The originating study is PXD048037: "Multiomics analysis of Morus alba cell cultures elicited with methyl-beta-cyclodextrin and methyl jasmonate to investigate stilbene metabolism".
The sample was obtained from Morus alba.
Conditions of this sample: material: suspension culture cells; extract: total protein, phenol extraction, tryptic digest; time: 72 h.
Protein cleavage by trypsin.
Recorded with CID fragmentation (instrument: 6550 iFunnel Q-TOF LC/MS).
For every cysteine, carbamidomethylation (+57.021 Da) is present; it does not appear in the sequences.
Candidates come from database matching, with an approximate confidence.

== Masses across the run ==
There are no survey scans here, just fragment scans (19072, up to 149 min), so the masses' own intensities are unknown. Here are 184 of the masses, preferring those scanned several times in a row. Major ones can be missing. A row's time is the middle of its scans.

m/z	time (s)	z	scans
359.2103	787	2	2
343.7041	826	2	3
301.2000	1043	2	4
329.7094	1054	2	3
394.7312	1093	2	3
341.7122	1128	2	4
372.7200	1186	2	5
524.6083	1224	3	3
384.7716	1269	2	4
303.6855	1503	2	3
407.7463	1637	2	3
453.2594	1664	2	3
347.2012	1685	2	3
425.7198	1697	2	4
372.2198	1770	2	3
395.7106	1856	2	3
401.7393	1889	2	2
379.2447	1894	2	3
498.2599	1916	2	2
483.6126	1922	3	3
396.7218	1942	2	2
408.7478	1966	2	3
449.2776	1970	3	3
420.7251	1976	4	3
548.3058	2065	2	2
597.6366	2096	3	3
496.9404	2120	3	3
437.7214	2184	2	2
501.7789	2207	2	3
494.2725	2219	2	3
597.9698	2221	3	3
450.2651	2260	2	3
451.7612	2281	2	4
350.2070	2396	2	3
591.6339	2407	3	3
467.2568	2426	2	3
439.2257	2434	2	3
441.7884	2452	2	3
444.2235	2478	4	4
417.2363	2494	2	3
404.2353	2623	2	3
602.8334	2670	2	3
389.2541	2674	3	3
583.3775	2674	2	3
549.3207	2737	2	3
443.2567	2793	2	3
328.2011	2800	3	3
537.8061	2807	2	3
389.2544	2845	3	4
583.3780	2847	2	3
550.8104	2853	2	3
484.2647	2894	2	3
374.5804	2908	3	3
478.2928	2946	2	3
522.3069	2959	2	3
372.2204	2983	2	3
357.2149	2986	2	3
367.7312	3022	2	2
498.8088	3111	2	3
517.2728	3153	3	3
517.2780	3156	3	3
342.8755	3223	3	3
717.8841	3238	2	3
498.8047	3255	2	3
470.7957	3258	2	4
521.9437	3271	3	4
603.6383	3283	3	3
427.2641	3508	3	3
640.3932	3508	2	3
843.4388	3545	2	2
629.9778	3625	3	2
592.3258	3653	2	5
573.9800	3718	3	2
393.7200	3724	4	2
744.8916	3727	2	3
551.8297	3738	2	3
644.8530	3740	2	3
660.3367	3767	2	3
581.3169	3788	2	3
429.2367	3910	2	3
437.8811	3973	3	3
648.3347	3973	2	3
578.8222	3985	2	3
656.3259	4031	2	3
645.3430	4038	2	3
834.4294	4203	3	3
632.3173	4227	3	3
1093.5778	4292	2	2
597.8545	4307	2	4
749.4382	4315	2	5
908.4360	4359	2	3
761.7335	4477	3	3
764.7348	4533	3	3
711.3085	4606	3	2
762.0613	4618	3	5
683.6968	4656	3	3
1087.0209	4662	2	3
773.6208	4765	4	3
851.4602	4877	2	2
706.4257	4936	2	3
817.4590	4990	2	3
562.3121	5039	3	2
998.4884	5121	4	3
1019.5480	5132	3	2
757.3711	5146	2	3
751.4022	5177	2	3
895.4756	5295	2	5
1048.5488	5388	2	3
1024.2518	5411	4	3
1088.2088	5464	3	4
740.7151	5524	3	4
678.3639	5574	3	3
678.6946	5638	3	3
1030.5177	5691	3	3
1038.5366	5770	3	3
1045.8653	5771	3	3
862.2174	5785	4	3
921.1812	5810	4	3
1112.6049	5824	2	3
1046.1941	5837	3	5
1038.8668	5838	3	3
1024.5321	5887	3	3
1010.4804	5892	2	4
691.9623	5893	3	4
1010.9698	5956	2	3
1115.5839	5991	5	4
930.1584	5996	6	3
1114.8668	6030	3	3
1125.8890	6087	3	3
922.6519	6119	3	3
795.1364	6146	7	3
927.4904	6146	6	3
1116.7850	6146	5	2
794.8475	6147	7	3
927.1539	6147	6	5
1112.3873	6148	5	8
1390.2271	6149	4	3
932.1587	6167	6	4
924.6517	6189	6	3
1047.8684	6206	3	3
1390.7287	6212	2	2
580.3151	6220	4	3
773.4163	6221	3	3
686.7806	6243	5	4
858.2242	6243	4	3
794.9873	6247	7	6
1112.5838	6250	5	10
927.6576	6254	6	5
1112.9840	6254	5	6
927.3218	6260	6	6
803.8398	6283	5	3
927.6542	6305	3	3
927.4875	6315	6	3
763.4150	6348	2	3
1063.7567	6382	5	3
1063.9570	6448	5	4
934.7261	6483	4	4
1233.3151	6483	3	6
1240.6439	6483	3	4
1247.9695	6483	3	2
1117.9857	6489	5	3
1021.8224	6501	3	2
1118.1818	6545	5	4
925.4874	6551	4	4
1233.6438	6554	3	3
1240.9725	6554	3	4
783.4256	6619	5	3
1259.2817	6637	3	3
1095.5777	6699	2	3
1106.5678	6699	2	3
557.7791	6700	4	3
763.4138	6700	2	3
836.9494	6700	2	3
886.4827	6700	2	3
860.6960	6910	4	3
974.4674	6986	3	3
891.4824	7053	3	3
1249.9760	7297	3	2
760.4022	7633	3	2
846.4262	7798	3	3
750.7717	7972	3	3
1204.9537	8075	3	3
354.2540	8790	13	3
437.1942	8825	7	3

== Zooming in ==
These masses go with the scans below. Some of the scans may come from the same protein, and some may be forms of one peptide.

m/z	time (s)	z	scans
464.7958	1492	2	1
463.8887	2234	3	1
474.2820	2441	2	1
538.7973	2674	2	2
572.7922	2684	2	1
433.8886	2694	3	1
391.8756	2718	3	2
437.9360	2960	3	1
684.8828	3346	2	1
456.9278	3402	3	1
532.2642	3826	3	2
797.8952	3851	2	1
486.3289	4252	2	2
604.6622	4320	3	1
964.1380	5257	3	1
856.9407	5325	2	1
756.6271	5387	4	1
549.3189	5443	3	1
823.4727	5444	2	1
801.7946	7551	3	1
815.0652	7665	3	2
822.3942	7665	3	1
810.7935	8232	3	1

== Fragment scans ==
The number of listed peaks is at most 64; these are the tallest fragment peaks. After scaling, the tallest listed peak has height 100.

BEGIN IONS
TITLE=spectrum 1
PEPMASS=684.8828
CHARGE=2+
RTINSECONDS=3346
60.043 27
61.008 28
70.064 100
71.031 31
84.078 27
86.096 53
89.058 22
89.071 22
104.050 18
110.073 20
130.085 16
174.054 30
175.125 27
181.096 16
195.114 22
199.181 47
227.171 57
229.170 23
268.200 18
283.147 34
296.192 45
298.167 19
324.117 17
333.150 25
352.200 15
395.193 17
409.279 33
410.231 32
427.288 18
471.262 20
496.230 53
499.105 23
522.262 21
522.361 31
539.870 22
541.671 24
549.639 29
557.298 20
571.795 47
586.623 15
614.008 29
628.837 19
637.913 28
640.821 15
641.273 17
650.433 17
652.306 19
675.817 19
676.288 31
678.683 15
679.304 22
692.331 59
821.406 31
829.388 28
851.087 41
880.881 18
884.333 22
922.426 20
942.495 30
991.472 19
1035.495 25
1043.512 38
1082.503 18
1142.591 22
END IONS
Peptide: LIVTIHPSFGER
Probability correct: 90%
From: Cysteine synthase (L484_012393, W9QLN4, Morus notabilis)
Peak identities: 60.043 = imm(S) | 70.064 = imm(P) | 86.096 = imm(L/I) | 110.073 = imm(H) | 199.181 = a2 | 227.171 = b2 | 409.279 = b4-H2O | 427.288 = b4 | 522.262 = y9++ | 522.361 = b5-H2O | 571.795 = y10++ | 692.331 = y6 | 829.388 = y7 | 1043.512 = y9 | 1142.591 = y10

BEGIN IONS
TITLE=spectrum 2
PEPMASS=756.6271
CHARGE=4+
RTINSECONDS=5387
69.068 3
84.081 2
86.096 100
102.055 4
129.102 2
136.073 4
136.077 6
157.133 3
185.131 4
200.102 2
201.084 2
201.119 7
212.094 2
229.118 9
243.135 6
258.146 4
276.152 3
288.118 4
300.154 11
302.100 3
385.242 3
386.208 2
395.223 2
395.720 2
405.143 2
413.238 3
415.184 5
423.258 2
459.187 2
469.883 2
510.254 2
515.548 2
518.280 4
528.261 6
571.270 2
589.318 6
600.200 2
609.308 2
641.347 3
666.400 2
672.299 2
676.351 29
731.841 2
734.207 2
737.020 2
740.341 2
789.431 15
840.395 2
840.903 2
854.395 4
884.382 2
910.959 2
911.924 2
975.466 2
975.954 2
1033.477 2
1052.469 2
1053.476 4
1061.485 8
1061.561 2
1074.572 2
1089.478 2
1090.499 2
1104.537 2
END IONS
Peptide: unidentified

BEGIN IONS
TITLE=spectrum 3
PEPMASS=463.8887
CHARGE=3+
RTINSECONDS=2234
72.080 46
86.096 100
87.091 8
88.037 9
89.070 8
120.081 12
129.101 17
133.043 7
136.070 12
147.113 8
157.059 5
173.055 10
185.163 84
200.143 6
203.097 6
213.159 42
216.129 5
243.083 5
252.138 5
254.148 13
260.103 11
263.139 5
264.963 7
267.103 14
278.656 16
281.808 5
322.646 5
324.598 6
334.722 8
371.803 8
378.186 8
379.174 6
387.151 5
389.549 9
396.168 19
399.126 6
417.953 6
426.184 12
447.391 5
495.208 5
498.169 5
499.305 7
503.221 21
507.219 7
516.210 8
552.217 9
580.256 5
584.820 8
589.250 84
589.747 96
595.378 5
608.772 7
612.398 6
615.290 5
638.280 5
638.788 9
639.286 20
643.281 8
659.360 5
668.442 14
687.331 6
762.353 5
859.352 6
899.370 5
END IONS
Peptide: LVGDVDFHEACK
Probability correct: 99%
From: Bifunctional protein FolD (L484_009083, W9R8B6, Morus notabilis)
Peak identities: 72.080 = imm(V) | 86.096 = imm(L/I) | 120.081 = imm(F) | 129.101 = y1-H2O | 133.043 = imm(C(cam)) | 147.113 = y1 | 173.055 = internal GD | 185.163 = a2 | 213.159 = b2 | 322.646 = y5++ | 378.186 = y3 | 387.151 = internal GDVD | 503.221 = y8++ | 507.219 = y4 | 552.217 = y9-NH3++ | 580.256 = y10-H2O++ | 589.250 = y10++ | 589.747 = y10++ M+1 | 638.788 = y11++

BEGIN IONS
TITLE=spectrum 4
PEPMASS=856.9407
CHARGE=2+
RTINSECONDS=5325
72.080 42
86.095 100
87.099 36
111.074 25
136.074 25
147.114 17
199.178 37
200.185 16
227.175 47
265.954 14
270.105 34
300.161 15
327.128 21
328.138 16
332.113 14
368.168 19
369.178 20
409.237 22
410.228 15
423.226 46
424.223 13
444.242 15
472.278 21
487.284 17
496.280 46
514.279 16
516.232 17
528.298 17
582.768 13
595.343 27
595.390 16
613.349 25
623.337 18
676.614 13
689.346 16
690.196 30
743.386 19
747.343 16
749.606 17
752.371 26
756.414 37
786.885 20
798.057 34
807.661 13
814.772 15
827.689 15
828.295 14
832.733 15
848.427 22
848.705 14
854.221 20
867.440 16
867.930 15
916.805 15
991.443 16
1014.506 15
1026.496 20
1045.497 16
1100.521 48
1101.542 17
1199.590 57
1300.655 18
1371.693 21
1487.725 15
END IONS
Peptide: LLDATVSNFESIFEK
Probability correct: 99%
From: Thioredoxin-like protein Clot (L484_013059, W9QYW1, Morus notabilis)
Peak identities: 72.080 = imm(V) | 86.095 = imm(L/I) | 147.114 = y1 | 199.178 = a2 | 227.175 = b2 | 423.226 = y3 | 496.280 = b5-H2O | 514.279 = b5 | 595.343 = b6-H2O | 613.349 = b6 | 623.337 = y5 | 752.371 = y6 | 848.427 = parent-NH3++ | 1100.521 = y9 | 1199.590 = y10 | 1300.655 = y11 | 1371.693 = y12

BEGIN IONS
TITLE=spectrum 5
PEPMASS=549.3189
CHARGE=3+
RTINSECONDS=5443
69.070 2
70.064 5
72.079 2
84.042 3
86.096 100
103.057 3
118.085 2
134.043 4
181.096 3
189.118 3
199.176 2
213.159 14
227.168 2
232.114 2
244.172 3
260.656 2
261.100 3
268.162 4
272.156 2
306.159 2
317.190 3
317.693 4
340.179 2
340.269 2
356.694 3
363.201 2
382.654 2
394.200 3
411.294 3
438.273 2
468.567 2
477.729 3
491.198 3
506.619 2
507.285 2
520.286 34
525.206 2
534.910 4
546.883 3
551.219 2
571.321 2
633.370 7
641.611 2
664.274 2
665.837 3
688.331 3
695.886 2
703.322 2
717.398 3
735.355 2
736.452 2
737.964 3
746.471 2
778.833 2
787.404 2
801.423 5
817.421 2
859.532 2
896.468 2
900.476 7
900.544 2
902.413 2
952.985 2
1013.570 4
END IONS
Peptide: VLVVCSELLIPTFR
Probability correct: 75%
Peak identities: 70.064 = imm(P) | 72.079 = imm(V) | 86.096 = imm(L/I) | 213.159 = b2 | 317.190 = y5++ | 411.294 = b4 | 520.286 = y4 | 571.321 = b5 | 633.370 = y5 | 717.398 = y12++ | 787.404 = b7 | 859.532 = y7 | 900.476 = b8 | 1013.570 = b9

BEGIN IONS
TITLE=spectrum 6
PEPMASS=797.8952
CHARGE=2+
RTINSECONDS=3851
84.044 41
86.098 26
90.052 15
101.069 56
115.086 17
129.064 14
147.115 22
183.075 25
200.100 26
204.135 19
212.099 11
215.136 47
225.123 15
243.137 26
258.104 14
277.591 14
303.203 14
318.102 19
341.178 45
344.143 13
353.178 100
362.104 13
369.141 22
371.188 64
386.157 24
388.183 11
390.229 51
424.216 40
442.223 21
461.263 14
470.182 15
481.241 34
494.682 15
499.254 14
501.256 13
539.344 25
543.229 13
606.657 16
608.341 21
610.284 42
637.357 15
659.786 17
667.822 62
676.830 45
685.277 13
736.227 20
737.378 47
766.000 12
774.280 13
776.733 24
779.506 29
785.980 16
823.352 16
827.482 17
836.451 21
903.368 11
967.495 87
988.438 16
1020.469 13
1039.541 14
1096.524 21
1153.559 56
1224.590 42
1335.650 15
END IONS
Peptide: EIQAGEMVEFASGVK
Probability correct: 99%
From: ATP synthase subunit alpha (atp1, A0A411GRW3, Morus notabilis)
Peak identities: 84.044 = imm(E-H2O) | 86.098 = imm(L/I) | 101.069 = imm(Q) | 129.064 = internal AG | 147.115 = y1 | 215.136 = a2 | 225.123 = b2-H2O | 243.137 = b2 | 303.203 = y3 | 353.178 = b3-H2O | 371.188 = b3 | 390.229 = y4 | 424.216 = b4-H2O | 442.223 = b4 | 461.263 = y5 | 481.241 = b5-H2O | 499.254 = b5 | 608.341 = y6 | 610.284 = b6-H2O | 667.822 = y13-H2O++ | 676.830 = y13++ | 737.378 = y7 | 836.451 = y8 | 967.495 = y9 | 1096.524 = y10 | 1153.559 = y11 | 1224.590 = y12 | 1335.650 = y13-NH3

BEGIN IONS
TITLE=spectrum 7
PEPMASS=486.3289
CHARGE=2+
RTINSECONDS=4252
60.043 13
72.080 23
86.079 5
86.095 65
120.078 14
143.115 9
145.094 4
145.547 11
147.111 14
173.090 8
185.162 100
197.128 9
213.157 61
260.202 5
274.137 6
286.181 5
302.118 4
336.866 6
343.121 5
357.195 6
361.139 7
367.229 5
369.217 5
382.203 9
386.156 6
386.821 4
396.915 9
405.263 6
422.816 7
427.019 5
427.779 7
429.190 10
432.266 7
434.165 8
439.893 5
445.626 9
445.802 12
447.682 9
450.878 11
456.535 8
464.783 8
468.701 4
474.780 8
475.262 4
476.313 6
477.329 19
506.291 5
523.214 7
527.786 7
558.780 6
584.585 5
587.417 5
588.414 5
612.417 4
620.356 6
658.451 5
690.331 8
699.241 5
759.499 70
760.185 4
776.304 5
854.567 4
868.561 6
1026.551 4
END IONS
Peptide: VITALTLLK
Probability correct: 95%
From: Proteasome subunit beta (L484_017699, W9SWZ3, Morus notabilis)
Peak identities: 72.080 = imm(V) | 86.095 = imm(L/I) | 147.111 = y1 | 173.090 = internal TA | 185.162 = a2 | 213.157 = b2 | 367.229 = b4-H2O | 477.329 = parent-H2O++ | 587.417 = y5 | 658.451 = y6 | 759.499 = y7 | 854.567 = y8-H2O

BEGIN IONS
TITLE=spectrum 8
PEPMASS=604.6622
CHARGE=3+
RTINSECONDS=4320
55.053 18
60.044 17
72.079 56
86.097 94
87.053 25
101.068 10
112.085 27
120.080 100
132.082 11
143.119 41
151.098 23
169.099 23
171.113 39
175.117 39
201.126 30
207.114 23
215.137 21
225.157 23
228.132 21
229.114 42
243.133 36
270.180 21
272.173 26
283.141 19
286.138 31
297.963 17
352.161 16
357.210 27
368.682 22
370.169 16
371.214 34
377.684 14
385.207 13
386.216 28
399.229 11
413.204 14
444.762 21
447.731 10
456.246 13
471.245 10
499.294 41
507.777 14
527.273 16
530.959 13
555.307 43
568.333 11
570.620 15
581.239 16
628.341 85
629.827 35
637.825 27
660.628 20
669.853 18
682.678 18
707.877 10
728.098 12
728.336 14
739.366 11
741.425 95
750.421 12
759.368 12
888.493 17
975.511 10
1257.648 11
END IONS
Peptide: AVVEGVPANSFLEINPR
Probability correct: 99%
From: Putative aldo-keto reductase 1 (L484_024588, W9RQW4, Morus notabilis)
Peak identities: 60.044 = imm(S) | 72.079 = imm(V) | 86.097 = imm(L/I) | 120.080 = imm(F) | 143.119 = a2 | 171.113 = b2 | 175.117 = y1 | 215.137 = internal LE-CO | 228.132 = internal IN | 243.133 = internal LE | 270.180 = b3 | 272.173 = y2 | 283.141 = internal PAN | 286.138 = internal VEG | 371.214 = y6++ | 385.207 = internal VVEG | 386.216 = y3 | 399.229 = b4 | 456.246 = b5 | 499.294 = y4 | 555.307 = b6 | 628.341 = y5 | 669.853 = y12-H2O++ | 741.425 = y6 | 888.493 = y7 | 975.511 = y8 | 1257.648 = y11

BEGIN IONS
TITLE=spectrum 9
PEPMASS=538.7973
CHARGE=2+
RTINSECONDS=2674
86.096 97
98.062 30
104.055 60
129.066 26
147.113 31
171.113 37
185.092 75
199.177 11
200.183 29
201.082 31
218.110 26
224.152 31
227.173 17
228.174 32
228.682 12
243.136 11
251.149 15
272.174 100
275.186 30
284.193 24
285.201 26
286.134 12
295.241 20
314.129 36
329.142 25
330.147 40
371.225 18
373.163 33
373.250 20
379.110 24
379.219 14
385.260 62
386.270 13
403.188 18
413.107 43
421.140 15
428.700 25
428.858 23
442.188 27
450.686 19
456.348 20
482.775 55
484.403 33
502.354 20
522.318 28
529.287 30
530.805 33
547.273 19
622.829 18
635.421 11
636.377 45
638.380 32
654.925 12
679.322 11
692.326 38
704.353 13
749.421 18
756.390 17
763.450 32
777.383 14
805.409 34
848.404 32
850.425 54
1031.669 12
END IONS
Peptide: [Acetyl]-AAEQIHIPR
Probability correct: 99%
From: Putative aldo-keto reductase 1 (L484_024588, W9RQW4, Morus notabilis)
Peak identities: 86.096 = imm(L/I) | 185.092 = b2 | 272.174 = y2 | 286.134 = a3 | 314.129 = b3 | 329.142 = internal AEQ | 385.260 = y3 | 442.188 = b4 | 522.318 = y4 | 692.326 = b6 | 763.450 = y6 | 805.409 = b7

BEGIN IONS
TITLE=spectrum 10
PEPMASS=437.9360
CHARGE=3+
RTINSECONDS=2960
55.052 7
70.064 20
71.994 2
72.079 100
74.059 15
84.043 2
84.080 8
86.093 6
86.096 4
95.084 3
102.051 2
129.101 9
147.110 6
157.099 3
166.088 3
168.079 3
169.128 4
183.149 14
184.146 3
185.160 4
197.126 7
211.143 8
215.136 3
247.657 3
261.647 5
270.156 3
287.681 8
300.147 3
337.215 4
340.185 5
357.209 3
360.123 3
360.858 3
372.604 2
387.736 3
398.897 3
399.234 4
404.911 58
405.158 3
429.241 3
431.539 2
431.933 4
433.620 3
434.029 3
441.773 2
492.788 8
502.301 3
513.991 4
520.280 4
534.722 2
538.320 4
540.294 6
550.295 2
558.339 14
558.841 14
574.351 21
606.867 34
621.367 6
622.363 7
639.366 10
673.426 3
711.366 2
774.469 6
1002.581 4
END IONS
Peptide: IPVTEVEIKRK
Probability correct: 55%
From: Breast carcinoma-amplified sequence 3 (L484_020673, W9SH94, Morus notabilis), if the peptide is right
Peak identities: 70.064 = imm(P) | 72.079 = imm(V) | 74.059 = y1++ | 84.043 = imm(E-H2O) | 84.080 = imm(K-NH3) | 86.096 = imm(L/I) | 129.101 = y1-H2O | 147.110 = y1 | 183.149 = a2 | 197.126 = internal PV | 211.143 = b2 | 337.215 = y5++ | 431.933 = parent-H2O+++ | 492.788 = y8-H2O++ | 540.294 = b5 | 639.366 = b6 | 673.426 = y5 | 1002.581 = y8

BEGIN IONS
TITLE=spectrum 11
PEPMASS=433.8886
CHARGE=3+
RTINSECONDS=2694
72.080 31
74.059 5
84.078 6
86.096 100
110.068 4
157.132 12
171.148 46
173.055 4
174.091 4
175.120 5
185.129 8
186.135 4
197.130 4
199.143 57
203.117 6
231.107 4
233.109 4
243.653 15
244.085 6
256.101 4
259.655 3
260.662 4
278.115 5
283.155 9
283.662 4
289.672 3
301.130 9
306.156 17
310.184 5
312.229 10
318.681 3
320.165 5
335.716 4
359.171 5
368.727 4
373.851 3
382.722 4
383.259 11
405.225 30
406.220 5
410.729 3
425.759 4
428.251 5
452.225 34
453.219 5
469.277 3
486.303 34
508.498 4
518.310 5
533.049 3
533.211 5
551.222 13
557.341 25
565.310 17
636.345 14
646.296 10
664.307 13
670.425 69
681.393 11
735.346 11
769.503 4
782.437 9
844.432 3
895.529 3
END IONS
Peptide: HYYSIAINYR
Probability correct: 99%
From: 26S proteasome non-ATPase regulatory subunit 14 (L484_003377, W9R085, Morus notabilis)
Peak identities: 86.096 = imm(L/I) | 175.120 = y1 | 283.155 = y4++ | 301.130 = b2 | 318.681 = y5++ | 359.171 = b6-H2O++ | 452.225 = y3 | 533.211 = b4-H2O | 551.222 = b4 | 565.310 = y4 | 636.345 = y5 | 646.296 = b5-H2O | 664.307 = b5 | 735.346 = b6

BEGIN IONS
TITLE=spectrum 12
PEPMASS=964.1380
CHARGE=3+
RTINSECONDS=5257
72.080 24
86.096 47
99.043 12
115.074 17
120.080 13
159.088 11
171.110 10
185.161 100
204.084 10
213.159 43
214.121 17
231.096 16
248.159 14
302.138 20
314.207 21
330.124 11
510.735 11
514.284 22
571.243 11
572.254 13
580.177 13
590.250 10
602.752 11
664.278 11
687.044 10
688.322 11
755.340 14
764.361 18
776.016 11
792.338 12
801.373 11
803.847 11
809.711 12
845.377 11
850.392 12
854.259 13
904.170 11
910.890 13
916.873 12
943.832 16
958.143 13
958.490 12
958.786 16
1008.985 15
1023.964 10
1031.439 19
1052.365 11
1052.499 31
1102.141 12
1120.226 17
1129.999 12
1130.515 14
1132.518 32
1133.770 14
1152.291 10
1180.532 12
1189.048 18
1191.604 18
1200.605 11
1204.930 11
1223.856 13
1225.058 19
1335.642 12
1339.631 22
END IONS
Peptide: LVTEAICSGIFNDLGSGSNVDVCVITK with a sodium ion in place of a proton (+21.982 Da) (unlocalised)
Probability correct: 40%
From: Proteasome subunit beta (L484_017699, W9SWZ3, Morus notabilis), if the peptide is right
Peak identities: 72.080 = imm(V) | 86.096 = imm(L/I) | 120.080 = imm(F) | 185.161 = a2 | 213.159 = b2 | 231.096 = internal TE | 248.159 = y2 | 314.207 = b3 | 514.284 = b5 | 850.392 = y16++ | 958.143 = parent-H2O+++ | 1008.985 = y19++ | 1052.499 = y20++ | 1132.518 = y21++ | 1180.532 = y22-NH3++ | 1189.048 = y22++ | 1191.604 = b11 | 1335.642 = y13 | 1339.631 = y25++

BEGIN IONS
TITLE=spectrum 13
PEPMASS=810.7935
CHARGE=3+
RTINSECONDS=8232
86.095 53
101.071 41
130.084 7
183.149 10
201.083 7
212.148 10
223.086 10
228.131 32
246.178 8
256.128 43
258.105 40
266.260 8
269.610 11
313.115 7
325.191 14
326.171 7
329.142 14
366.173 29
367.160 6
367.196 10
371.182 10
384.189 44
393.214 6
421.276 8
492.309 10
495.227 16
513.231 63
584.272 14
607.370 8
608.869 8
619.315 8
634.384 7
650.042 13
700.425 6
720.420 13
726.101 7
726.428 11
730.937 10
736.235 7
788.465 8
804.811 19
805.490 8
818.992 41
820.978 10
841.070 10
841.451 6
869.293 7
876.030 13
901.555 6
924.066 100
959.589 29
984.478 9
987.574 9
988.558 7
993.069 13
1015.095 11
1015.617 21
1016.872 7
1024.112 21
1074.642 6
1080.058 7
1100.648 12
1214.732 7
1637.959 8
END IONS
Peptide: [Formyl]-NIQEAPLPLNVILSISHAVFVK
Probability correct: 80%
From: NmrA-like domain-containing protein (L484_018564, W9QRT5, Morus notabilis), if the peptide is right
Peak identities: 86.095 = imm(L/I) | 101.071 = imm(Q) | 130.084 = y1-NH3 | 228.131 = a2 | 246.178 = y2 | 256.128 = b2 | 366.173 = b3-H2O | 367.160 = b3-NH3 | 384.189 = b3 | 492.309 = y4 | 495.227 = b4-H2O | 513.231 = b4 | 584.272 = b5 | 607.370 = y11++ | 700.425 = y6 | 818.992 = y15++ | 924.066 = y17++ | 959.589 = y18++ | 987.574 = y9 | 1015.095 = y19-H2O++ | 1024.112 = y19++ | 1100.648 = y10

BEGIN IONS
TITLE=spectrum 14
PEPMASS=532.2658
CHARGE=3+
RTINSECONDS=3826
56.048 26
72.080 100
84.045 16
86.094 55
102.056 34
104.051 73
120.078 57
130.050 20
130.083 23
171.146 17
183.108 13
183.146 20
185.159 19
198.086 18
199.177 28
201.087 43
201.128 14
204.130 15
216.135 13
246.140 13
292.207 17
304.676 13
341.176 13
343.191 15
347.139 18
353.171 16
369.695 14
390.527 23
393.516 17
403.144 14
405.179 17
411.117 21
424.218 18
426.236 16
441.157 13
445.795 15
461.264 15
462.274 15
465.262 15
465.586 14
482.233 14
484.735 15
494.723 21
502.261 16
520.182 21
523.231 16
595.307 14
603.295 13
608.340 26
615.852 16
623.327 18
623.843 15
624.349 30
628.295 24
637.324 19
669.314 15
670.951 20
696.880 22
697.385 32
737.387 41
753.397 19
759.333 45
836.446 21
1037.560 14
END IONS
The same neutral mass as scan 6, in a different charge state and at about the same time. The peaks in common include scan 6's y5, y6, y7 and y8.
Peptide: EIQAGEMVEFASGVK
Probability correct: 90%
From: ATP synthase subunit alpha (atp1, A0A411GRW3, Morus notabilis)
Peak identities: 72.080 = imm(V) | 84.045 = imm(E-H2O) | 86.094 = imm(L/I) | 102.056 = a1 | 104.051 = imm(M) | 120.078 = imm(F) | 304.676 = y6++ | 343.191 = a3 | 424.218 = b4-H2O | 461.264 = y5 | 482.233 = b5-NH3 | 608.340 = y6 | 628.295 = b6 | 737.387 = y7 | 759.333 = b7 | 836.446 = y8

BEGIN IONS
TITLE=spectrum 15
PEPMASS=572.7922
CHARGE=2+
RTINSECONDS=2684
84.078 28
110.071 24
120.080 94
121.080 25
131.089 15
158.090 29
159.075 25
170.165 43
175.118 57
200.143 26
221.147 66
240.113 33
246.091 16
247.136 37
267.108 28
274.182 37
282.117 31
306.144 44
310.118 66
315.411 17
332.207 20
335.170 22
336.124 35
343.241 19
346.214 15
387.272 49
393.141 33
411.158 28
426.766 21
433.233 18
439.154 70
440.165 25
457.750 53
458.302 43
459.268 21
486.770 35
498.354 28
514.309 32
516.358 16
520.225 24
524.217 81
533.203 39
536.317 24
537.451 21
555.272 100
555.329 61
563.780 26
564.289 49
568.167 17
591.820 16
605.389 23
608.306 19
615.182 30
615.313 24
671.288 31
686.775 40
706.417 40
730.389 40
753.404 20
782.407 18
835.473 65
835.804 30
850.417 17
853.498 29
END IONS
Peptide: [Formyl]-SGHETFALVR
Probability correct: 80%
Could also be: S[Formyl]GHETFALVR (5%)
The site of the modification is ambiguous.
From: NmrA-like domain-containing protein (L484_018564, W9QRT5, Morus notabilis)
Peak identities for the leading candidate: 110.071 = imm(H) | 120.080 = imm(F) | 158.090 = y1-NH3 | 175.118 = y1 | 274.182 = y2 | 282.117 = a3 | 310.118 = b3 | 387.272 = y3 | 439.154 = b4 | 458.302 = y4 | 486.770 = y8++ | 563.780 = parent-H2O++ | 706.417 = y6 | 835.473 = y7

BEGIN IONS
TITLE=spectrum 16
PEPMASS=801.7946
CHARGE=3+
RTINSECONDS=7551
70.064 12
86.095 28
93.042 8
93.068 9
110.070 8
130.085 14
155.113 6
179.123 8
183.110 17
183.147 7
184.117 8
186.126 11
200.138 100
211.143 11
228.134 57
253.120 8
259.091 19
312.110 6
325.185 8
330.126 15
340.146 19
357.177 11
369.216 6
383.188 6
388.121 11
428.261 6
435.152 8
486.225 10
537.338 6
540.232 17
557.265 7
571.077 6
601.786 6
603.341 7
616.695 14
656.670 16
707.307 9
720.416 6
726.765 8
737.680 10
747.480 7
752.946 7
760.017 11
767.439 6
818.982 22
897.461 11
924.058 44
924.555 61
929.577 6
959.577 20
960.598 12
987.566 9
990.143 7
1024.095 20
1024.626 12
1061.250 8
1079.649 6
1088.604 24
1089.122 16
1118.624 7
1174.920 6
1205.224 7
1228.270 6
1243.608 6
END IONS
Peptide: NIQ[Deamidated]EAPLPLNVILSISHAVFVK
Probability correct: 90%
From: NmrA-like domain-containing protein (L484_018564, W9QRT5, Morus notabilis)
Peak identities: 70.064 = imm(P) | 86.095 = imm(L/I) | 110.070 = imm(H) | 130.085 = y1-NH3 | 183.147 = internal PL-CO | 200.138 = a2 | 211.143 = internal PL | 228.134 = b2 | 259.091 = internal Q[Deamidated]E | 325.185 = internal PLN | 340.146 = b3-NH3 | 357.177 = b3 | 486.225 = b4 | 537.338 = internal PLNVI | 540.232 = b5-NH3 | 557.265 = b5 | 818.982 = y15++ | 924.058 = y17++ | 924.555 = y17++ M+1 | 959.577 = y18++ | 987.566 = y9 | 1024.095 = y19++ | 1088.604 = y20++

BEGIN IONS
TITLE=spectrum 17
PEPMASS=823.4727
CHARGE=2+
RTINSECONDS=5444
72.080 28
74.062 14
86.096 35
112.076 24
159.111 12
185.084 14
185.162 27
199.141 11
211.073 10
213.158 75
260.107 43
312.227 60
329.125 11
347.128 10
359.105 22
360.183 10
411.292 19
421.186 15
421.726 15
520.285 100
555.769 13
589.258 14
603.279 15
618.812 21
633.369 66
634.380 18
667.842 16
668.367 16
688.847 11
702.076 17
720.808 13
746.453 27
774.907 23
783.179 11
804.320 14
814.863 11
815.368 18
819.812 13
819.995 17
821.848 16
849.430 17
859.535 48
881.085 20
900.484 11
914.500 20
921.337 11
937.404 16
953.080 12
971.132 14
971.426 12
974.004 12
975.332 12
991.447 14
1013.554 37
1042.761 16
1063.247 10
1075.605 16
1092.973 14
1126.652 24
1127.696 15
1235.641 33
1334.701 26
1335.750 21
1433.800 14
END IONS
Peptide: VLVVCSELLIPTFR
Probability correct: 75%
Peak identities: 72.080 = imm(V) | 86.096 = imm(L/I) | 185.162 = a2 | 199.141 = internal VV | 213.158 = b2 | 260.107 = internal VC | 312.227 = b3 | 411.292 = b4 | 520.285 = y4 | 633.369 = y5 | 746.453 = y6 | 859.535 = y7 | 900.484 = b8 | 1013.554 = b9 | 1075.605 = y9 | 1126.652 = b10 | 1235.641 = y10 | 1334.701 = y11

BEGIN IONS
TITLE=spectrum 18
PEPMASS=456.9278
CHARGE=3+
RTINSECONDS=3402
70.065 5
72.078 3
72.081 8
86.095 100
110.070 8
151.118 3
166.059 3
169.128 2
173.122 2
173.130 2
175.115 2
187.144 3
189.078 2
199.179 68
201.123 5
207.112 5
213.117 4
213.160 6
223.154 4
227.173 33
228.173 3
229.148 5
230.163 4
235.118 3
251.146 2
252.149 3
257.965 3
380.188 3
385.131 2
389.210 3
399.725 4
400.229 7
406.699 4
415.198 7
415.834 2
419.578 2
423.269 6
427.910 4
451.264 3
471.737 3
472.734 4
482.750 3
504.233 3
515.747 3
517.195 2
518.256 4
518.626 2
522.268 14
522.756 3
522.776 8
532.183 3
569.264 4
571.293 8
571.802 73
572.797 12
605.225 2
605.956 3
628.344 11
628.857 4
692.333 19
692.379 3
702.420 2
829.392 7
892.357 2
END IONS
The same neutral mass as scan 1, at another charge. Recurring here: scan 1's b2, y6, y7, y9++ and y10++.
Peptide: LIVTIHPSFGER
Probability correct: 99%
From: Cysteine synthase (L484_012393, W9QLN4, Morus notabilis)
Peak identities: 70.065 = imm(P) | 72.081 = imm(V) | 86.095 = imm(L/I) | 110.070 = imm(H) | 199.179 = a2 | 201.123 = internal VT | 213.160 = internal IV | 227.173 = b2 | 235.118 = internal HP | 415.198 = y7++ | 451.264 = internal VTIH | 471.737 = y8++ | 522.268 = y9++ | 571.802 = y10++ | 628.344 = y11++ | 692.333 = y6 | 829.392 = y7

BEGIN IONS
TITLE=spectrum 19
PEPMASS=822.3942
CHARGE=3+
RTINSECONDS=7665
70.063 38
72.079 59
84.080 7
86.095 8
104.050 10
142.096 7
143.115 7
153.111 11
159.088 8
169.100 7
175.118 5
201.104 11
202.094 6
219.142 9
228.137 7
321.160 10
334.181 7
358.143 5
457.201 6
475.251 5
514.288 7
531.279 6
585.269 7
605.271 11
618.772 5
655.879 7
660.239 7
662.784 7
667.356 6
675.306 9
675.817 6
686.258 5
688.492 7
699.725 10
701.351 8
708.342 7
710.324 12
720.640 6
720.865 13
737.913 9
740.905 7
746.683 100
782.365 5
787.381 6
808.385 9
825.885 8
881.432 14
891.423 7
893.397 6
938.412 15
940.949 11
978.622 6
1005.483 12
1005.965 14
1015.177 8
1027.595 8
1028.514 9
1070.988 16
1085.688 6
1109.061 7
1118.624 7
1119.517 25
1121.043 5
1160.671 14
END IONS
Peptide: AGVPMEVMGLMLGEFVDEYTVR plus a sodium ion in place of a proton (+21.982 Da), site not determined
Probability correct: 90%
From: 26S proteasome non-ATPase regulatory subunit 14 (L484_003377, W9R085, Morus notabilis)
Peak identities: 70.063 = imm(P) | 72.079 = imm(V) | 86.095 = imm(L/I) | 104.050 = imm(M) | 175.118 = y1 | 228.137 = b3 | 358.143 = internal PME | 585.269 = b6 | 618.772 = y10++ | 746.683 = y19+++ | 782.365 = y6 | 825.885 = y14++ | 881.432 = y7 | 891.423 = y15++ | 940.949 = y16++ | 1005.483 = y17++ | 1028.514 = y8 | 1070.988 = y18++ | 1119.517 = y19++

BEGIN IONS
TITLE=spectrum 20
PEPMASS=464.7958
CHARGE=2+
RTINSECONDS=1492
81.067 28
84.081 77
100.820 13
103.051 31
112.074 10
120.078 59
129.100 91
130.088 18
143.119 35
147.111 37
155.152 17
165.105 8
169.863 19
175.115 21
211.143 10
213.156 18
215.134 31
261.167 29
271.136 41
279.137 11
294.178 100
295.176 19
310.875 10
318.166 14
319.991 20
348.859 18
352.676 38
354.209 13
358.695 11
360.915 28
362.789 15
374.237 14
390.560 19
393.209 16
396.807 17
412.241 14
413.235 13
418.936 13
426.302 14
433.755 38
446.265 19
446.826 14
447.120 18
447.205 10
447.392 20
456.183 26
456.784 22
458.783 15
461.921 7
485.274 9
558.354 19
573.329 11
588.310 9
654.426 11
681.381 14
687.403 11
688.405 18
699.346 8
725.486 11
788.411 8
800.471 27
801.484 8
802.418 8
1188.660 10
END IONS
Peptide: KIEALVAGK
Probability correct: 90%
From: Thioredoxin-like protein Clot (L484_013059, W9QYW1, Morus notabilis)
Peak identities: 84.081 = imm(K-NH3) | 129.100 = y1-H2O | 130.088 = y1-NH3 | 147.111 = y1 | 354.209 = b3-NH3 | 374.237 = y4 | 558.354 = y6 | 654.426 = b6 | 687.403 = y7 | 800.471 = y8

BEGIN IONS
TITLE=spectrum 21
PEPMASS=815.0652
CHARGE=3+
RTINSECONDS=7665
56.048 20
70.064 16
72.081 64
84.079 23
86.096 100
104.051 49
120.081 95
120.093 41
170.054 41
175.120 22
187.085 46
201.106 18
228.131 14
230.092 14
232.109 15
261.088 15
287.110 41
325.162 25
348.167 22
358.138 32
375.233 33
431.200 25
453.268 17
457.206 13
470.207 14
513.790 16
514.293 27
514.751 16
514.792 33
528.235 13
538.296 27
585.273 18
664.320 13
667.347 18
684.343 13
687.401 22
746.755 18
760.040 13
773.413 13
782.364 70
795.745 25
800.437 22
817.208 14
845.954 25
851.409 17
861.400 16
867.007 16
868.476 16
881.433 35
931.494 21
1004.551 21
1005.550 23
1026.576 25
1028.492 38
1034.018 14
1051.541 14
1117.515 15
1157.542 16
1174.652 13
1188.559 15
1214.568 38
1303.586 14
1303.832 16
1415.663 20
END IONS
Against scan 19, this peptide measures about 21.99 Da lighter. The peaks in common include that scan's b3, b6, y1, y6, y7 and y8.
Peptide: AGVPMEVMGLMLGEFVDEYTVR
Probability correct: 99%
From: 26S proteasome non-ATPase regulatory subunit 14 (L484_003377, W9R085, Morus notabilis)
Peak identities: 70.064 = imm(P) | 72.081 = imm(V) | 86.096 = imm(L/I) | 104.051 = imm(M) | 120.081 = imm(F) | 175.120 = y1 | 228.131 = b3 | 261.088 = internal ME | 375.233 = y3 | 457.206 = internal VPME | 514.751 = y8++ | 538.296 = y4 | 585.273 = b6 | 664.320 = y11++ | 667.347 = y5 | 684.343 = b7 | 782.364 = y6 | 881.433 = y7 | 1028.492 = y8 | 1157.542 = y9 | 1214.568 = y10 | 1415.663 = b14

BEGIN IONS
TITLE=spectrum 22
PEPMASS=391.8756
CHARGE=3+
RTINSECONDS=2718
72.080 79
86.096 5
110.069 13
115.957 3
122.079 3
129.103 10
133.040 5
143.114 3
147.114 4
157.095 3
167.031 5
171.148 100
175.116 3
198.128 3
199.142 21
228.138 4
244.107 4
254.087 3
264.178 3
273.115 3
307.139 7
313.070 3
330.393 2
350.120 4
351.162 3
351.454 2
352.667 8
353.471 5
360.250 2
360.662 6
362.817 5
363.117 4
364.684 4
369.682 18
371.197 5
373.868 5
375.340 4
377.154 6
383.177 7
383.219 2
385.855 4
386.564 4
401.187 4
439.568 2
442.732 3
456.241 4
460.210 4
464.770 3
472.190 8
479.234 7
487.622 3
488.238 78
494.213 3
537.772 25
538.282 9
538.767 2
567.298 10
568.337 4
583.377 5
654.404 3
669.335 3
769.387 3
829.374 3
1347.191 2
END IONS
Peptide: no peptide assigned

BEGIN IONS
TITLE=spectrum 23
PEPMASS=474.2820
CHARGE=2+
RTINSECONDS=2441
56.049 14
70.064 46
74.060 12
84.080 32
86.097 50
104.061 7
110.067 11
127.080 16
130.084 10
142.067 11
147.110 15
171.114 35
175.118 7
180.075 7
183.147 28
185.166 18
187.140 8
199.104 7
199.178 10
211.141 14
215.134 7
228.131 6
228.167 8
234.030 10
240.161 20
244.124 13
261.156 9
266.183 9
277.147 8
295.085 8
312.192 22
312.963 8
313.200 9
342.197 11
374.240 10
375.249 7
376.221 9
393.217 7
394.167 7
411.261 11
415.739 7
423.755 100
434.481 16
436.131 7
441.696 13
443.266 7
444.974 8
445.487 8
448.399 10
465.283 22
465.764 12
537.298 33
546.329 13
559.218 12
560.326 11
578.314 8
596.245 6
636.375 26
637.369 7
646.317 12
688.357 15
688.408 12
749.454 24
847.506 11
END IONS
Peptide: TPIVYLNK
Probability correct: 99%
From: Cysteine synthase (L484_012393, W9QLN4, Morus notabilis)
Peak identities: 70.064 = imm(P) | 74.060 = a1 | 84.080 = imm(K-NH3) | 86.097 = imm(L/I) | 130.084 = y1-NH3 | 147.110 = y1 | 171.114 = a2 | 199.104 = b2 | 261.156 = y2 | 312.192 = b3 | 374.240 = y3 | 376.221 = internal IVY | 411.261 = b4 | 423.755 = y7++ | 465.283 = parent-H2O++ | 465.764 = parent-NH3++ | 537.298 = y4 | 636.375 = y5 | 749.454 = y6

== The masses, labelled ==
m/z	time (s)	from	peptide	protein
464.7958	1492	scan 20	KIEALVAGK	Thioredoxin-like protein Clot (W9QYW1)
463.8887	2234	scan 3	LVGDVDFHEACK	Bifunctional protein FolD (W9R8B6)
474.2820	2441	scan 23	TPIVYLNK	Cysteine synthase (W9QLN4)
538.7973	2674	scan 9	[Acetyl]-AAEQIHIPR	Putative aldo-keto reductase 1 (W9RQW4)
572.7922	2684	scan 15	[Formyl]-SGHETFALVR (site uncertain)	NmrA-like domain-containing protein (W9QRT5)
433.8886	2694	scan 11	HYYSIAINYR	26S proteasome non-ATPase regulatory subunit 14 (W9R085)
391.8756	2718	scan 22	no label	-
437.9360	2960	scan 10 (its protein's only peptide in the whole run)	IPVTEVEIKRK (uncertain)	Breast carcinoma-amplified sequence 3 (W9SH94), if the peptide is right (rests on one peptide)
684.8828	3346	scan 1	LIVTIHPSFGER	Cysteine synthase (W9QLN4)
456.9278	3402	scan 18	LIVTIHPSFGER	Cysteine synthase (W9QLN4)
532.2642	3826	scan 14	EIQAGEMVEFASGVK	atp1
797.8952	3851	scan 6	EIQAGEMVEFASGVK	atp1
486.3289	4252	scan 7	VITALTLLK	Proteasome subunit beta (W9SWZ3)
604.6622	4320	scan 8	AVVEGVPANSFLEINPR	Putative aldo-keto reductase 1 (W9RQW4)
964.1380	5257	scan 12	LVTEAICSGIFNDLGSGSNVDVCVITK with a sodium ion in place of a proton (+21.982 Da); the site is not settled (only a guess)	Proteasome subunit beta (W9SWZ3), if the peptide is right
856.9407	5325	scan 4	LLDATVSNFESIFEK	Thioredoxin-like protein Clot (W9QYW1)
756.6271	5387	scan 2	no label	-
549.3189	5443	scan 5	VLVVCSELLIPTFR (uncertain)	-
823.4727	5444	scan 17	VLVVCSELLIPTFR (uncertain)	-
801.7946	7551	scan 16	NIQ[Deamidated]EAPLPLNVILSISHAVFVK	NmrA-like domain-containing protein (W9QRT5)
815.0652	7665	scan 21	AGVPMEVMGLMLGEFVDEYTVR	26S proteasome non-ATPase regulatory subunit 14 (W9R085)
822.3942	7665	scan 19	AGVPMEVMGLMLGEFVDEYTVR and a sodium ion in place of a proton (+21.982 Da), position not fixed by the fragments	26S proteasome non-ATPase regulatory subunit 14 (W9R085)
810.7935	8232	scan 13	[Formyl]-NIQEAPLPLNVILSISHAVFVK (uncertain)	NmrA-like domain-containing protein (W9QRT5), if the peptide is right

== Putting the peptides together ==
- Scans 1, 18 and 23: 2 peptides of Cysteine synthase (L484_012393, W9QLN4, Morus notabilis). These scans cover residues 67-74 and 338-349 of its 372 residues.
- Scans 4 and 20: 2 peptides of Thioredoxin-like protein Clot (L484_013059, W9QYW1, Morus notabilis). These scans cover residues 5-19 and 124-132 of its 132 residues.
- Scans 8 and 9: 2 peptides of Putative aldo-keto reductase 1 (L484_024588, W9RQW4, Morus notabilis). These scans cover residues 2-10 and 222-238 of its 694 residues.
- Scans 11, 19 and 21: 2 peptides of 26S proteasome non-ATPase regulatory subunit 14 (L484_003377, W9R085, Morus notabilis). These scans cover residues 48-69 and 200-209 of its 310 residues.
- Scans 15 and 16: 2 peptides of NmrA-like domain-containing protein (L484_018564, W9QRT5, Morus notabilis). These scans cover residues 129-138 and 353-374 of its 410 residues. Scan 13 may belong here too.